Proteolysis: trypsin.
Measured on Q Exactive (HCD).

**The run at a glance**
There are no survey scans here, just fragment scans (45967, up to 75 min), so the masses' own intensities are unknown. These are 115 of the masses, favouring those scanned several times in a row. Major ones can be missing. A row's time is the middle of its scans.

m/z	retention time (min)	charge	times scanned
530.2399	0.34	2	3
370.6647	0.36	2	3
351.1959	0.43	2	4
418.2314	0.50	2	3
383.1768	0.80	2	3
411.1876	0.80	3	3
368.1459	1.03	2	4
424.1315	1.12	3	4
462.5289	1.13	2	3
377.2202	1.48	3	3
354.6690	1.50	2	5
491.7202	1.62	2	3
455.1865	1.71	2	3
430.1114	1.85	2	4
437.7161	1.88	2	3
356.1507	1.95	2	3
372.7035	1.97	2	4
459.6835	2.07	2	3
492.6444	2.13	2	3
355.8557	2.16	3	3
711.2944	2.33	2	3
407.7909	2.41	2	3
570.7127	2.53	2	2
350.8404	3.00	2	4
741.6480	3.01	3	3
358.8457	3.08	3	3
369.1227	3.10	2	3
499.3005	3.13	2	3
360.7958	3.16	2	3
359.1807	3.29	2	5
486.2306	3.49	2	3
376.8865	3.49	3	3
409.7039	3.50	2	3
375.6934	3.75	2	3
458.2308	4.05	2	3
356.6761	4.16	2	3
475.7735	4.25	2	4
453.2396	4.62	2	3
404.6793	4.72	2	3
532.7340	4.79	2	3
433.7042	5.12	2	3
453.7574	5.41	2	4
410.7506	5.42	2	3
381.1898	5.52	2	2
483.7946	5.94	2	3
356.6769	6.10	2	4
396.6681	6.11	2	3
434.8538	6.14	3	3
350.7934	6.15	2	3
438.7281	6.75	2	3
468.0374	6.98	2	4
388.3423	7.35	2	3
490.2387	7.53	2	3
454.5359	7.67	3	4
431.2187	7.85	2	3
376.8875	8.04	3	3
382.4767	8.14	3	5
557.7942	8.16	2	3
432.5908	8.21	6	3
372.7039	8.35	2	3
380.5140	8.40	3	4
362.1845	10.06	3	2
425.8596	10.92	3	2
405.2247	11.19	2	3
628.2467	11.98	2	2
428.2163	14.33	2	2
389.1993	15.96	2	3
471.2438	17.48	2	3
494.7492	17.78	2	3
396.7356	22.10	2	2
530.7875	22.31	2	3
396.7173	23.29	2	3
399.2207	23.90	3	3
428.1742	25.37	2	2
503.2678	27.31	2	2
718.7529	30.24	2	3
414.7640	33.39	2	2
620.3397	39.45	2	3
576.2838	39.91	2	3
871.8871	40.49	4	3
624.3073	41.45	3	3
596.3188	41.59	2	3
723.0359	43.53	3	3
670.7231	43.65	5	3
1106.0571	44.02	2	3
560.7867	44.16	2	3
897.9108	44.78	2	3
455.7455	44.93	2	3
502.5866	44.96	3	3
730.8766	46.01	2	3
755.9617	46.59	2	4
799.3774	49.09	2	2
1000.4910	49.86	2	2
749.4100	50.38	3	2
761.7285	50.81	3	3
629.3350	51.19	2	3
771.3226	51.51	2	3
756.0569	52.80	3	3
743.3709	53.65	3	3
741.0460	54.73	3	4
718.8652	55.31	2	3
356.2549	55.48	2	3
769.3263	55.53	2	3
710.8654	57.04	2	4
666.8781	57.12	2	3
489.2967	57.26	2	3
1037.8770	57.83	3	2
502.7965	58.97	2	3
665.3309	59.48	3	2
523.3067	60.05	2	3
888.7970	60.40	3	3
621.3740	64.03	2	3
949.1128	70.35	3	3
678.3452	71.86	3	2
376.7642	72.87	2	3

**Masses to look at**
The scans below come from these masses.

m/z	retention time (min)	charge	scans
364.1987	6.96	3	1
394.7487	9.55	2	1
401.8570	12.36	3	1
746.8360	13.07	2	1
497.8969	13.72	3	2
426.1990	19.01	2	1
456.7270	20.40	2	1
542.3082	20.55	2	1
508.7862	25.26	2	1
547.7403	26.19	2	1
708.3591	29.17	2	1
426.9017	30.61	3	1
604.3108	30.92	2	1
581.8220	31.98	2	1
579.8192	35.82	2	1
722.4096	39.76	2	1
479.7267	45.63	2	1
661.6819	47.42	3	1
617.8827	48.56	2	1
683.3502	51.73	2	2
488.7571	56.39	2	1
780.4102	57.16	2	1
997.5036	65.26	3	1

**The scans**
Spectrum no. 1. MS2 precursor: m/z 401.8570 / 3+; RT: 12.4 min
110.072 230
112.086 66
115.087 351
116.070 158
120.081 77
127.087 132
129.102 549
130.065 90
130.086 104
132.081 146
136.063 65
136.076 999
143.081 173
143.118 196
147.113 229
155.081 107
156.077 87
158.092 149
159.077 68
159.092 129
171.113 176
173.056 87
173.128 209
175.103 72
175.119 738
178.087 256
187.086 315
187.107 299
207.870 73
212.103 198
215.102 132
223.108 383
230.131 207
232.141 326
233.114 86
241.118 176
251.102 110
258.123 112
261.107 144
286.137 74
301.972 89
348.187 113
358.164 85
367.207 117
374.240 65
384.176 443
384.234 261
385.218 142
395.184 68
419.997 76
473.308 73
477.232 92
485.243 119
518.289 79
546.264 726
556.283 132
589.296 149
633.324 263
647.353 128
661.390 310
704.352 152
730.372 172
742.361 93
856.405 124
Interpretation: YSPNWAHSNK
Confidence: confident, 99%
Not ruled out: -
Interpreted peaks: immonium Y (136.076); y1-H2O (129.102); a2 (223.108); immonium H (110.072); y1 (147.113); y5 (556.283); immonium W (159.092); y7 (856.405); y4 (485.243); y3 (348.187); b2 (251.102); y1-NH3 (130.086); y6 (742.361); y8^2 (477.232); internal-WAH (395.184)

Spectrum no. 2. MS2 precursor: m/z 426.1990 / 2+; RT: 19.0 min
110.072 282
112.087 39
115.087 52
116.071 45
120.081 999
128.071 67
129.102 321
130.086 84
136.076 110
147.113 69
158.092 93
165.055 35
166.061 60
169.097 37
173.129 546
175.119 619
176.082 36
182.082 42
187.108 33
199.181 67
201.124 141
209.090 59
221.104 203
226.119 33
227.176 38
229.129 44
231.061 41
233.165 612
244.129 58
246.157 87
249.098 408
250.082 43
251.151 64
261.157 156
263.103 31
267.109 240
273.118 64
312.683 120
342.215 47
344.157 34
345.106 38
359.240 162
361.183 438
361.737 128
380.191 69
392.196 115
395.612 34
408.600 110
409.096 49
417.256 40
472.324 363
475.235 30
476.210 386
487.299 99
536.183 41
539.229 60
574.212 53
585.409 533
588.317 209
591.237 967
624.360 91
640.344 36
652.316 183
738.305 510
Interpretation: LFDDADR
Confidence: confident, 98%
Not ruled out: -
Interpreted peaks: immonium F (120.081); y5 (591.237); y1 (175.119); a2 (233.165); y6 (738.305); y3 (361.183); y4 (476.210); b2 (261.157); y1-NH3 (158.092); y2-NH3 (273.118); y5-NH3 (574.212); internal-DD (231.061); immonium R-NH3 (112.087); y3-NH3 (344.157); internal-FD (263.103)

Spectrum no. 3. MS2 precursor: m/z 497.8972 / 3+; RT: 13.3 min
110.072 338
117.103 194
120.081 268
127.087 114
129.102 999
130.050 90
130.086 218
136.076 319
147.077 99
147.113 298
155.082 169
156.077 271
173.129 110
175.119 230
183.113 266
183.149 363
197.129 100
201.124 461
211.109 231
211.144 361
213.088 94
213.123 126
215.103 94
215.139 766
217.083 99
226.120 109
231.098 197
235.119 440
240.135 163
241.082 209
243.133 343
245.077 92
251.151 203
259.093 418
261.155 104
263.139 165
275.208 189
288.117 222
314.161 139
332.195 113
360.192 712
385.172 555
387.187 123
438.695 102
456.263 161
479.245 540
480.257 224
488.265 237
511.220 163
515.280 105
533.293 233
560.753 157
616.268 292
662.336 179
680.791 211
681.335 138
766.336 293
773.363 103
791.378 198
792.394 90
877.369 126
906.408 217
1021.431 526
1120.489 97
Interpretation: IEEVDDEEEEKK
Confidence: confident, 99%
Not ruled out: -
Interpreted peaks: y1-H2O (129.102); a2 (215.139); y8 (1021.431); b2 (243.133); y1 (147.113); y10-H2O^2 (616.268); y4 (533.293); y1-NH3 (130.086); y7 (906.408); y11-H2O^2 (680.791); y6 (791.378); y2 (275.208); y5 (662.336); y8^2 (511.220); y9^2 (560.753); y6-H2O^2 (387.187); y4-H2O (515.280); y6-H2O (773.363); y9 (1120.489)

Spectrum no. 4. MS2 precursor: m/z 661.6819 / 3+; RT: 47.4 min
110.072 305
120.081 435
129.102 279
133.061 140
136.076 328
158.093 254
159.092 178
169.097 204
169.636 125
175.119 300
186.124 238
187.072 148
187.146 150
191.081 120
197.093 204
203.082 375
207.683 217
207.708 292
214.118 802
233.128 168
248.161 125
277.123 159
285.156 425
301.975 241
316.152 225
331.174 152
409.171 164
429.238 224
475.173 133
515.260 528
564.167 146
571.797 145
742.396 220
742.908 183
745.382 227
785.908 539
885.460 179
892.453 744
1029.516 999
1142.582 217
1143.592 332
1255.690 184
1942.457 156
Interpretation: VNAQSVELIHFEQAIER
Confidence: confident, 99%
Not ruled out: -
Interpreted peaks: y8 (1029.516); b2 (214.118); y7 (892.453); y13^2 (785.908); y8^2 (515.260); immonium F (120.081); b3 (285.156); immonium H (110.072); y1 (175.119); y1-NH3 (158.093); a2 (186.124); y6 (745.382); internal-SVE (316.152); y12^2 (742.396); y9 (1142.582); b2-NH3 (197.093); y10 (1255.690); y15^2 (885.460); y9^2 (571.797)

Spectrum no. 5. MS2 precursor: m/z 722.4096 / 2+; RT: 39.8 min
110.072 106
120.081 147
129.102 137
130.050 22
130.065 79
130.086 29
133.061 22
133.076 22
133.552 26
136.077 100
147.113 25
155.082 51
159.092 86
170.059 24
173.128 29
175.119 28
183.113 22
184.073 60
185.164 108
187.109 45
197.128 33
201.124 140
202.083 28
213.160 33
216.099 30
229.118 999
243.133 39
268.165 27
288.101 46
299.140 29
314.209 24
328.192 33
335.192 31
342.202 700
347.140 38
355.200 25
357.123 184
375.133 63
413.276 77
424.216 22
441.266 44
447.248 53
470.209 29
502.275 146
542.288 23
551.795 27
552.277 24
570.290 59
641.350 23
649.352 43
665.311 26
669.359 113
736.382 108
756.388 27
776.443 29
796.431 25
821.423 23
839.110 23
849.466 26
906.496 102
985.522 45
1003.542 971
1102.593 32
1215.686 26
Interpretation: VELVPGISSQVSTK
Confidence: confident, 99%
Not ruled out: -
Interpreted peaks: b2 (229.118); y10 (1003.542); b3 (342.202); y10^2 (502.275); a2 (201.124); y1-H2O (129.102); y7 (736.382); internal-LV-CO (185.164); y9 (906.496); a4 (413.276); internal-PGISSQ (570.290); internal-PG (155.082); y10-H2O (985.522); internal-VS (187.109); b4 (441.266); y6 (649.352); internal-EL (243.133); internal-LV (213.160); internal-VP (197.128); y3 (335.192); internal-SQ (216.099); y1-NH3 (130.086); internal-PGI (268.165); y12 (1215.686); y8 (849.466); internal-PGIS (355.200); y1 (147.113); a3 (314.209)

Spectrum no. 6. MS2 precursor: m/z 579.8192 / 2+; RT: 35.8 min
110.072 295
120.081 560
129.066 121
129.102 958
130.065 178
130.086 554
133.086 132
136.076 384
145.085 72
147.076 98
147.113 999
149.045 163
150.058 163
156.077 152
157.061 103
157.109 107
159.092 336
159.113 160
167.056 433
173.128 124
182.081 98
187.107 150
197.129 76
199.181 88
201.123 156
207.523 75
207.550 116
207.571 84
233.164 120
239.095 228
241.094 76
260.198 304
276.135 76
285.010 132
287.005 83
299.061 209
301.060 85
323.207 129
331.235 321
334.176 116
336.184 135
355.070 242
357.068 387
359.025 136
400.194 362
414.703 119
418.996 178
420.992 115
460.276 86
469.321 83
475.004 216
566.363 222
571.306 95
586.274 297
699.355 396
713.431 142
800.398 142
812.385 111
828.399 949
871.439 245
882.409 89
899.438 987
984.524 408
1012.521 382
Interpretation: RQDWLEALK
Confidence: confident, 99%
Not ruled out: -
Interpreted peaks: y1 (147.113); b7 (899.438); y1-H2O (129.102); b6 (828.399); y1-NH3 (130.086); y8-H2O (984.524); b5 (699.355); b8 (1012.521); b3 (400.194); immonium W (159.092); y3 (331.235); y2 (260.198); b4 (586.274); a7 (871.439); b6^2 (414.703); p-NH3^2 (571.306); b7-NH3 (882.409); y4 (460.276)

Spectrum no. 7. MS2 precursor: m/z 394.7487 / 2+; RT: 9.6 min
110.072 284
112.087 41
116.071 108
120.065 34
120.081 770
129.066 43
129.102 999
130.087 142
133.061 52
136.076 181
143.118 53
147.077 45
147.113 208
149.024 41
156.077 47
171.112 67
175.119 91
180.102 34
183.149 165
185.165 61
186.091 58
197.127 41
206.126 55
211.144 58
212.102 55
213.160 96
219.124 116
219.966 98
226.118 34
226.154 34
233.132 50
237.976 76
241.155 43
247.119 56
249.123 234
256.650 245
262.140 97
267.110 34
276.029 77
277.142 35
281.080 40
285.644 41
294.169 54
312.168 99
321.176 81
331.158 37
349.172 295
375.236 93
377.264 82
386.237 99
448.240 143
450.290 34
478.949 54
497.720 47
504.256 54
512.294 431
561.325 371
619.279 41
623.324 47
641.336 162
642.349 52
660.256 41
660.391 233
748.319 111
Interpretation: KVLVSDK
Confidence: confident, 99%
Not ruled out: -
Interpreted peaks: y1-H2O (129.102); y5 (561.325); y3 (349.172); y6 (660.391); y1 (147.113); y4 (448.240); y1-NH3 (130.087); p-NH3^2 (386.237); y2 (262.140); b2-NH3 (211.144); y3-H2O (331.158)

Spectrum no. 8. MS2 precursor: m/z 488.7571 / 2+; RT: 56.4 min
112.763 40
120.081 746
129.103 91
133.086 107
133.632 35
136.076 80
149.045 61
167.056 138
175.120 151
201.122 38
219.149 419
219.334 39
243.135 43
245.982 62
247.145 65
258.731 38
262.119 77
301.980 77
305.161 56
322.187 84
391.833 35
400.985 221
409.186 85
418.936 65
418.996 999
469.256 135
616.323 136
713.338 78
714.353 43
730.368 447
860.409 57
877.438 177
Interpretation: VFNFFFR
Confidence: confident, 99%
Not ruled out: -
Interpreted peaks: immonium F (120.081); y5 (730.368); a2 (219.149); y6 (877.438); y1 (175.120); y4 (616.323); y3 (469.256); internal-FNF (409.186); y2 (322.187); y5-NH3 (713.338); internal-FN (262.119); b2 (247.145); y6-NH3 (860.409); y2-NH3 (305.161)

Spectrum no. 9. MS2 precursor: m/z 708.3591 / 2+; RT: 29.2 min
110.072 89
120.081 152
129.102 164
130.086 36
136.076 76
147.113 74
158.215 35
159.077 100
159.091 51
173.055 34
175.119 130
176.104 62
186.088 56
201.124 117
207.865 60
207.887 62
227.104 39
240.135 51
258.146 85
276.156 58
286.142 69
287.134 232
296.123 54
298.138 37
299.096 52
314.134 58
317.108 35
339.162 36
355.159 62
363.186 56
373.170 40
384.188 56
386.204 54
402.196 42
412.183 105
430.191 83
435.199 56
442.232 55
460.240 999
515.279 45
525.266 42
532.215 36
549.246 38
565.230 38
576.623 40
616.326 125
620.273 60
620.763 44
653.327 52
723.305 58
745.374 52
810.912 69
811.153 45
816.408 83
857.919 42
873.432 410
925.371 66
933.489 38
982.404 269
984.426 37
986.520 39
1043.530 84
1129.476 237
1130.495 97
Interpretation: GDLSGIGAEGVPSEK
Confidence: confident, 99%
Not ruled out: -
Interpreted peaks: y4 (460.240); y9 (873.432); y1-H2O (129.102); y6 (616.326); internal-LS (201.124); b5-H2O (412.183); a3 (258.146); y11 (1043.530); y8 (816.408); b5 (430.191); y1 (147.113); b3 (286.142); b4-H2O (355.159); y2 (276.156); internal-PSE (314.134); y3 (363.186); y4-H2O (442.232); internal-PSE-H2O (296.123); b8-H2O (653.327); y7 (745.374); b6-H2O (525.266); a5 (402.196); b4 (373.170); y10 (986.520); y1-NH3 (130.086); b2 (173.055)

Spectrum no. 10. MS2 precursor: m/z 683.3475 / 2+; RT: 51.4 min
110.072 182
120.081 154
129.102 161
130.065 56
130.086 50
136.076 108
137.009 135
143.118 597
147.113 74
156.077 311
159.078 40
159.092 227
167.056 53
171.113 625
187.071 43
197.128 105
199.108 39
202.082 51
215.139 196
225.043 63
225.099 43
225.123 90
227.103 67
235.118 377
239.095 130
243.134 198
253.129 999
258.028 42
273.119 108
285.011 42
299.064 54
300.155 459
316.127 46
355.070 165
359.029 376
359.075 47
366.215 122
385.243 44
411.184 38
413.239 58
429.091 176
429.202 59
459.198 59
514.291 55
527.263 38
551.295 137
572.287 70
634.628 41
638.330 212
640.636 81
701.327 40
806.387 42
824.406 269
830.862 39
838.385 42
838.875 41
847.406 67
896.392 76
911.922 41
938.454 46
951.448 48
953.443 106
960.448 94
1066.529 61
Interpretation: GLELEWSGQLPH
Confidence: confident, 99%
Not ruled out: -
Interpreted peaks: y2 (253.129); b2 (171.113); a2 (143.118); b3 (300.155); y2-H2O (235.118); y1 (156.077); y7 (824.406); immonium W (159.092); y6 (638.330); internal-LE (243.134); internal-LE-CO (215.139); immonium H (110.072); y5 (551.295); y3 (366.215); internal-SGQ (273.119); y8 (953.443); internal-LE-H2O (225.123); y9 (1066.529); internal-WSGQ (459.198); b4 (413.239); internal-EW (316.127); a4 (385.243); y7-H2O (806.387)

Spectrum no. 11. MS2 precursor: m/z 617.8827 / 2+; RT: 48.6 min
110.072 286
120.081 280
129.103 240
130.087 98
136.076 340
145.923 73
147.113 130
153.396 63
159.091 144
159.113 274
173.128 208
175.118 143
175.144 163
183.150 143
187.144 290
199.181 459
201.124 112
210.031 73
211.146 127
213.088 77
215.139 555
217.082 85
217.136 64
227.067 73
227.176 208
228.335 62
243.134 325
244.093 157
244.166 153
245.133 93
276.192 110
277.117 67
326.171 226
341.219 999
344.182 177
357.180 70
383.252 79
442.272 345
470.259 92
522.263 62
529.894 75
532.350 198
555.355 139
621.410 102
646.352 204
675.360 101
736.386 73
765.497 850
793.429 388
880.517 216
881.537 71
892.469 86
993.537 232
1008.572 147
Interpretation: LLQDPIIGPLR
Confidence: probable, 90%
Not ruled out: -
Interpreted peaks: y7 (765.497); a2 (199.181); y4 (442.272); internal-DPI (326.171); y8 (880.517); b2 (227.176); y9 (1008.572); y1 (175.118); y5 (555.355); b4 (470.259); y7^2 (383.252)

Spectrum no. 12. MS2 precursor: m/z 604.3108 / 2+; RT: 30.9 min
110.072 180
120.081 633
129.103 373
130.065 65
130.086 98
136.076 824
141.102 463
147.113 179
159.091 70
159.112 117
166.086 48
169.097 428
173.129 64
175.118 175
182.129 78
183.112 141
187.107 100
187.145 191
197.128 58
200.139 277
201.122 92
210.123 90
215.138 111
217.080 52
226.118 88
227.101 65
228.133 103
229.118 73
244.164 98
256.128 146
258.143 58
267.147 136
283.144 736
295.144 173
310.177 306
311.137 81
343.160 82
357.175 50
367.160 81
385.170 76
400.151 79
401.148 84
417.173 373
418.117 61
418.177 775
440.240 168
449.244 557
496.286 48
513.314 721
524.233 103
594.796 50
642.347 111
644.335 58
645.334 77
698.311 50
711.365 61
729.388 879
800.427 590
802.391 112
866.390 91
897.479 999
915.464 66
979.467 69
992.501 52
Interpretation: YFPASEPQLR
Confidence: probable, 95%
Not ruled out: -
Interpreted peaks: y8 (897.479); y6 (729.388); immonium Y (136.076); a2 (283.144); y4 (513.314); immonium F (120.081); y7 (800.427); y8^2 (449.244); internal-PA-CO (141.102); internal-PA (169.097); y1 (175.118); y8-H2O^2 (440.240); internal-PAS (256.128); y5 (642.347); internal-PQ (226.118); b2 (311.137); internal-PASE (385.170); internal-EP (227.101); internal-SE (217.080); y4-NH3 (496.286)

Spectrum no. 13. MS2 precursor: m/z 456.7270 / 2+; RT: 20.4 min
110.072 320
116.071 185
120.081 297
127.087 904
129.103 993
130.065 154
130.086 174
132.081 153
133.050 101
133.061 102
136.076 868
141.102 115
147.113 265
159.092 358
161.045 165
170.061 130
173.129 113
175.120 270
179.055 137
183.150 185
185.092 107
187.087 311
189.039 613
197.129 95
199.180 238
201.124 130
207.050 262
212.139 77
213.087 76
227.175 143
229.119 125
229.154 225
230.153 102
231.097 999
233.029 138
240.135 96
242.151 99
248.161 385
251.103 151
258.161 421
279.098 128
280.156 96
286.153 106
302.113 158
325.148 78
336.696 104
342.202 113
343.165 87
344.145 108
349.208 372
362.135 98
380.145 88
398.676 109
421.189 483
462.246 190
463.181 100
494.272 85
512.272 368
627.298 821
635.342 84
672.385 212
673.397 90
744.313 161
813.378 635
Interpretation: VWDYTTK
Confidence: confident, 99%
Not ruled out: -
Interpreted peaks: y1-H2O (129.103); immonium Y (136.076); y5 (627.298); y6 (813.378); a2 (258.161); y2 (248.161); y3 (349.208); y4 (512.272); immonium W (159.092); y1 (147.113); y1-NH3 (130.086); y6-NH3^2 (398.676); b2 (286.153); y2-H2O (230.153); internal-DYT-H2O (362.135); internal-DYT (380.145)

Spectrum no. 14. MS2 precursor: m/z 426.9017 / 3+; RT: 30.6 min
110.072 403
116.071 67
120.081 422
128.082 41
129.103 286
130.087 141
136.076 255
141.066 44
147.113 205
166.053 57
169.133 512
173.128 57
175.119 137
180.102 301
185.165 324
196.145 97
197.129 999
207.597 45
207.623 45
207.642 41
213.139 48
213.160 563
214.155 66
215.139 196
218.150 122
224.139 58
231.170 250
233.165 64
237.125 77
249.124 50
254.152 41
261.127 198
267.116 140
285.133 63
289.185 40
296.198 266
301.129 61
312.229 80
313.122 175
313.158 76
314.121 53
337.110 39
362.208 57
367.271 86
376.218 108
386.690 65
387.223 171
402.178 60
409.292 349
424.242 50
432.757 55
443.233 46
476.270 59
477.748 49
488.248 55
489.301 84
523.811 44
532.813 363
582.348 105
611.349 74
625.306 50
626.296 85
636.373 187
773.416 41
Interpretation: QLTYHFLSAAK
Confidence: confident, 99%
Not ruled out: -
Interpreted peaks: immonium F (120.081); immonium H (110.072); y4-NH3^2 (180.102); y1-H2O (129.103); immonium Y (136.076); y1 (147.113); y6 (636.373); y7^2 (387.223); y1-NH3 (130.087); y2 (218.150); y4 (376.218); b5-NH3 (626.296); y5 (489.301); b5-H2O^2 (313.158); a2 (214.155); b6-H2O^2 (386.690); internal-TYH (402.178); b2-H2O (224.139); b4-H2O (488.248); b5-H2O (625.306); b7-H2O^2 (443.233); y7 (773.416); y3 (289.185)

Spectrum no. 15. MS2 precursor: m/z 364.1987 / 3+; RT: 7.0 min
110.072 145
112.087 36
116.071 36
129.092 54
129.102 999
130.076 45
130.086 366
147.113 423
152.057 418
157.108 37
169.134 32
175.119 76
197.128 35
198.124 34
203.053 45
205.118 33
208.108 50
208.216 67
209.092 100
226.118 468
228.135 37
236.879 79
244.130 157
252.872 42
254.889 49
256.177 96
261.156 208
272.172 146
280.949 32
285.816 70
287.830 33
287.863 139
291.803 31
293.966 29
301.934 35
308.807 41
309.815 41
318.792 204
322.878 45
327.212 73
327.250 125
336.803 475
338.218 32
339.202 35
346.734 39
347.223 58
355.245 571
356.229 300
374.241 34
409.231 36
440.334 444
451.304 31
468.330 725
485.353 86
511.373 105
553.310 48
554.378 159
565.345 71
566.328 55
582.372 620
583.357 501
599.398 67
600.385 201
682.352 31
Interpretation: none found

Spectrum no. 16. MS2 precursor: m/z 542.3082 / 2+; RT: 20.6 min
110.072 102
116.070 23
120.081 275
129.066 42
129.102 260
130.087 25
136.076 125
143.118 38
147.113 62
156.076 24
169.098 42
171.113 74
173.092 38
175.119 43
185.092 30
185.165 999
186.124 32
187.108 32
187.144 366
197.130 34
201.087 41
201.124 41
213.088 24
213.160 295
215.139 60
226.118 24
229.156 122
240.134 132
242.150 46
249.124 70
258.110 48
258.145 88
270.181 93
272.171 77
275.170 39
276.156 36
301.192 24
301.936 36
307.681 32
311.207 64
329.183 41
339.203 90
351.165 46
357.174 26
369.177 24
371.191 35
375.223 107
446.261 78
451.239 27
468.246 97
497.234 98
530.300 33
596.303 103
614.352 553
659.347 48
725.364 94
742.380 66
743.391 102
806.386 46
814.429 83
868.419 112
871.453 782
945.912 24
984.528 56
Interpretation: VLGAEPAAVEK
Confidence: confident, 99%
Not ruled out: -
Interpreted peaks: a2 (185.165); y9 (871.453); y6 (614.352); b2 (213.160); y1-H2O (129.102); internal-PAA (240.134); y3 (375.223); y7 (743.391); internal-PAAVE (468.246); b3 (270.181); internal-PAAV (339.203); y2-H2O (258.145); y8 (814.429); y4 (446.261); internal-LG (171.113); y1 (147.113); y10 (984.528); internal-GAE (258.110); internal-LGA (242.150); internal-PA (169.098); internal-GA (129.066); internal-AE (201.087); internal-AE-CO (173.092); internal-LG-CO (143.118); y2 (276.156); internal-LGAE (371.191); y6^2 (307.681); y1-NH3 (130.087); internal-AEPA (369.177)

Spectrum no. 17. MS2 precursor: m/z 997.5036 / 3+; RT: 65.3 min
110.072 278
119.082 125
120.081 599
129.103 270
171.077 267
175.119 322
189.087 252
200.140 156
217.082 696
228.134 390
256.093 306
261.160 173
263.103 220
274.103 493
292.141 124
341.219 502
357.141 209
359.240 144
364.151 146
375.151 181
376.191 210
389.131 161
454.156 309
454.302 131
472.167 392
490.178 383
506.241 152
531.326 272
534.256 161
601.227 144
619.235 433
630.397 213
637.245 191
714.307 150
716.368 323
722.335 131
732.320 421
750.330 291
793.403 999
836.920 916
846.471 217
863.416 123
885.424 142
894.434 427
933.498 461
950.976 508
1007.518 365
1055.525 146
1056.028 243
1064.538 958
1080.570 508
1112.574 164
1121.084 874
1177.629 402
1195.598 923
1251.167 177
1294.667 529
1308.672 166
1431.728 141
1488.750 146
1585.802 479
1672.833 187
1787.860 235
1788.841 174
Interpretation: TDGTDFLINLIDSPGHVDFSSEVTAALR
Confidence: confident, 99%
Not ruled out: -
Interpreted peaks: y15^2 (793.403); y20^2 (1064.538); y11 (1195.598); y16^2 (836.920); y21^2 (1121.084); b2 (217.082); immonium F (120.081); y12 (1294.667); y18^2 (950.976); y10 (1080.570); internal-LIN (341.219); b3 (274.103); y15 (1585.802); y9 (933.498); b6-H2O (619.235); y17^2 (894.434); b7-H2O (732.320); y22^2 (1177.629); b5-H2O (472.167); internal-IN (228.134); b5 (490.178); y19^2 (1007.518); y13^2 (716.368); y1 (175.119); b3-H2O (256.093); b7 (750.330); immonium H (110.072); y5 (531.326); a2 (189.087); y20-NH3^2 (1056.028); y17 (1787.860); internal-DF (263.103); y8 (846.471); y6 (630.397); b4-H2O (357.141); b6 (637.245); y16 (1672.833); b4 (375.151); y23^2 (1251.167); internal-FL (261.160); y24^2 (1308.672); y21-NH3^2 (1112.574); internal-DGTD (389.131); internal-IN-CO (200.140); internal-PGHVD (506.241); y14 (1488.750); internal-TDF (364.151); y20-H2O^2 (1055.525); y3 (359.240); y17-H2O^2 (885.424); y13 (1431.728); internal-LINL (454.302); a7 (722.335); internal-PGH (292.141); b8 (863.416)

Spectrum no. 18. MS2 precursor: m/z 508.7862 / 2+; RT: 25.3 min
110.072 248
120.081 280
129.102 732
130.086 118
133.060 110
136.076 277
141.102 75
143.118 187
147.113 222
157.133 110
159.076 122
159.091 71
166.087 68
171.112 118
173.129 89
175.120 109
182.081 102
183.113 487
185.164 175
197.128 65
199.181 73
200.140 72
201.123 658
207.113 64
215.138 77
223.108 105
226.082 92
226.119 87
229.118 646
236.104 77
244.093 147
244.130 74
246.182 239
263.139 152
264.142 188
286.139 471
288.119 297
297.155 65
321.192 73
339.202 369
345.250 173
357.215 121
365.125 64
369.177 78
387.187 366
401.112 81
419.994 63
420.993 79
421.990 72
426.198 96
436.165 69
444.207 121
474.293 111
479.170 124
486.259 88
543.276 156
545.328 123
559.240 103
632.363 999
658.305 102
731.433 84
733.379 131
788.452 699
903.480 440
Interpretation: LDGVSAEVVK
Confidence: confident, 99%
Not ruled out: -
Interpreted peaks: y6 (632.363); y1-H2O (129.102); y8 (788.452); a2 (201.123); b2 (229.118); b3 (286.139); y9 (903.480); internal-VSAE (387.187); internal-SAE (288.119); y2 (246.182); y1 (147.113); y3 (345.250); b6 (543.276); y5 (545.328); internal-SA (159.076); y7-H2O^2 (357.215); y1-NH3 (130.086); y4 (474.293); internal-GVS-H2O (226.119); y7 (731.433); internal-GVS (244.130)

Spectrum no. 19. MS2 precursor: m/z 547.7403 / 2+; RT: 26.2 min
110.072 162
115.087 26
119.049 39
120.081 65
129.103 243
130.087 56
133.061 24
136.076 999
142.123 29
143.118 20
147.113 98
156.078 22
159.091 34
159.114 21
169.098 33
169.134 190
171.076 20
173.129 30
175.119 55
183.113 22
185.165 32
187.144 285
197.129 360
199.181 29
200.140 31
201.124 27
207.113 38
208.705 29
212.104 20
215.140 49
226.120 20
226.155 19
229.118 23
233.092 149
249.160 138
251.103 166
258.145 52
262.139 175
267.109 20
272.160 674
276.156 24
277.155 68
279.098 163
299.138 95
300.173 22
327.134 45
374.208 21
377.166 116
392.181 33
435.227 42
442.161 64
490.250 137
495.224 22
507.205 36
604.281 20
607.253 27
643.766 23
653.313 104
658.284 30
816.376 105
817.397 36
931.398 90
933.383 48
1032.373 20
Interpretation: YDYYLDDK
Confidence: confident, 99%
Not ruled out: -
Interpreted peaks: immonium Y (136.076); y1-H2O (129.103); y2 (262.139); a2 (251.103); b2 (279.098); y4 (490.250); y3 (377.166); y6 (816.376); y5 (653.313); y1 (147.113); y7 (931.398); b3 (442.161); y1-NH3 (130.087); internal-YLDD (507.205); internal-YLD (392.181)

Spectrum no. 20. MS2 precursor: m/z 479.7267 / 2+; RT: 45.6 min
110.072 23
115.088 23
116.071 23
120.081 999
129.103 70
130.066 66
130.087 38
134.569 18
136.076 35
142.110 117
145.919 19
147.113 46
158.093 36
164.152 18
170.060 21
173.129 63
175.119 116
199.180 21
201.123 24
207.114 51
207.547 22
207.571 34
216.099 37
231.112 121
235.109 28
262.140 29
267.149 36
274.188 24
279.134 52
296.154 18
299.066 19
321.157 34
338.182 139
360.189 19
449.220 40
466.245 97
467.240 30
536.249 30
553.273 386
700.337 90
Interpretation: (-17.03)-QFFSQYR
Confidence: confident, 99%
Not ruled out: -
Interpreted peaks: immonium F (120.081); y4 (553.273); y2 (338.182); a2 (231.112); y1 (175.119); y3 (466.245); y5 (700.337); internal-FS-CO (207.114); internal-SQ (216.099); y1-NH3 (158.093); immonium Y (136.076); y2-NH3 (321.157); y4-NH3 (536.249); internal-FS (235.109)

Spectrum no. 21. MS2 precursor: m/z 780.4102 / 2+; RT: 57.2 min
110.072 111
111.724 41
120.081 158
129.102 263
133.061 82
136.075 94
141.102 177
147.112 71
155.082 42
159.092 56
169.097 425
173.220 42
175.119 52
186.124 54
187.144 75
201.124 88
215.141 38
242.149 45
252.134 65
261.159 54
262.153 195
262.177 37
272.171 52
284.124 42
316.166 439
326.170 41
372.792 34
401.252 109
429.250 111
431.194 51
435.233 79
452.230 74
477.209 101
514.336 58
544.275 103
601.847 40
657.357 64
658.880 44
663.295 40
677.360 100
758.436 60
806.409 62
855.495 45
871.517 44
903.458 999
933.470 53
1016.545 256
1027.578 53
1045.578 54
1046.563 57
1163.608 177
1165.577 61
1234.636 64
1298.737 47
Interpretation: LDPAFLPEIEYPR
Confidence: confident, 99%
Not ruled out: -
Interpreted peaks: y7 (903.458); internal-PAF (316.166); internal-PA (169.097); y8 (1016.545); internal-PA-CO (141.102); y9 (1163.608); immonium F (120.081); internal-PAFL (429.250); b5 (544.275); y5 (677.360); immonium Y (136.075); a2 (201.124); y3 (435.233); y7^2 (452.230); b6 (657.357); y10 (1234.636); y6 (806.409); internal-FL (261.159); y1 (175.119); y2 (272.171); internal-DPAF (431.194); internal-DPA (284.124); b3 (326.170)

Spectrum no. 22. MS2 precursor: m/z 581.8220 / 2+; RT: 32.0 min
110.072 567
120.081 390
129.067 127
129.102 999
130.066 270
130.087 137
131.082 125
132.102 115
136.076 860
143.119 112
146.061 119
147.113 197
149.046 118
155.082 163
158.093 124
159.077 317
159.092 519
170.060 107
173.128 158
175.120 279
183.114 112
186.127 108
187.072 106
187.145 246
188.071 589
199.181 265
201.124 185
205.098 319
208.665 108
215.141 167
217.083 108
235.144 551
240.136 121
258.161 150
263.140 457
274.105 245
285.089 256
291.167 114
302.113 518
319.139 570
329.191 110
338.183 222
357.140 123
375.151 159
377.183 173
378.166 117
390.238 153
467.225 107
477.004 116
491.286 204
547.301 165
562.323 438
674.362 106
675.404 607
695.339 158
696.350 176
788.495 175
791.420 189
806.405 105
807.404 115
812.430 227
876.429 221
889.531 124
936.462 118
Interpretation: TGDTLLATVGSK
Confidence: confident, 99%
Not ruled out: -
Interpreted peaks: y1-H2O (129.102); y7 (675.404); y6 (562.323); b2 (159.077); b3 (274.105); y5 (491.286); y1 (147.113); y8 (788.495); b4 (375.151); y4 (390.238); y1-NH3 (130.087); a2 (131.082); y9 (889.531); b4-H2O (357.140); y3 (291.167)

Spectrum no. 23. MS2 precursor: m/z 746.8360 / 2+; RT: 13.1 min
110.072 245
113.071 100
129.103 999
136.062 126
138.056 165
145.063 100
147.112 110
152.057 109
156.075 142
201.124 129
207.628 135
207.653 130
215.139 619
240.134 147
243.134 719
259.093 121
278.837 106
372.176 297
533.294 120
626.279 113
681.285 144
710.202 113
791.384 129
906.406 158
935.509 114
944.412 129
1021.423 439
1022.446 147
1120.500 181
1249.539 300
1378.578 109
Interpretation: IEEVDDEEEEKK as its M+1 isotope
Confidence: probable, 90%
Not ruled out: -
Interpreted peaks: y1-H2O (129.103); b2 (243.134); a2 (215.139); y8 (1021.423); y10 (1249.539); b3 (372.176); y9 (1120.500); y7 (906.406); y11-NH3^2 (681.285); y6 (791.384); internal-EE (259.093); y4 (533.294); y1 (147.112); y11 (1378.578)

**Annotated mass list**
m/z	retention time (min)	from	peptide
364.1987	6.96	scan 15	unknown
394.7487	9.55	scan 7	KVLVSDK
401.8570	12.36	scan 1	YSPNWAHSNK
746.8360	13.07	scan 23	IEEVDDEEEEKK as its M+1 isotope
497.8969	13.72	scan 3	IEEVDDEEEEKK
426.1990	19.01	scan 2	LFDDADR
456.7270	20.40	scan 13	VWDYTTK
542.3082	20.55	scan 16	VLGAEPAAVEK
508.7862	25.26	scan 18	LDGVSAEVVK
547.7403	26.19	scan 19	YDYYLDDK
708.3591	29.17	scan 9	GDLSGIGAEGVPSEK
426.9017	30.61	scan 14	QLTYHFLSAAK
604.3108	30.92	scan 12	YFPASEPQLR
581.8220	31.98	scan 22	TGDTLLATVGSK
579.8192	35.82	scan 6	RQDWLEALK
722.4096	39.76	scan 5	VELVPGISSQVSTK
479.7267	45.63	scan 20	(-17.03)-QFFSQYR
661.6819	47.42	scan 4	VNAQSVELIHFEQAIER
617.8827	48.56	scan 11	LLQDPIIGPLR
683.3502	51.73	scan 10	GLELEWSGQLPH
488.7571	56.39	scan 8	VFNFFFR
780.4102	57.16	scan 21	LDPAFLPEIEYPR
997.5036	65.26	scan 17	TDGTDFLINLIDSPGHVDFSSEVTAALR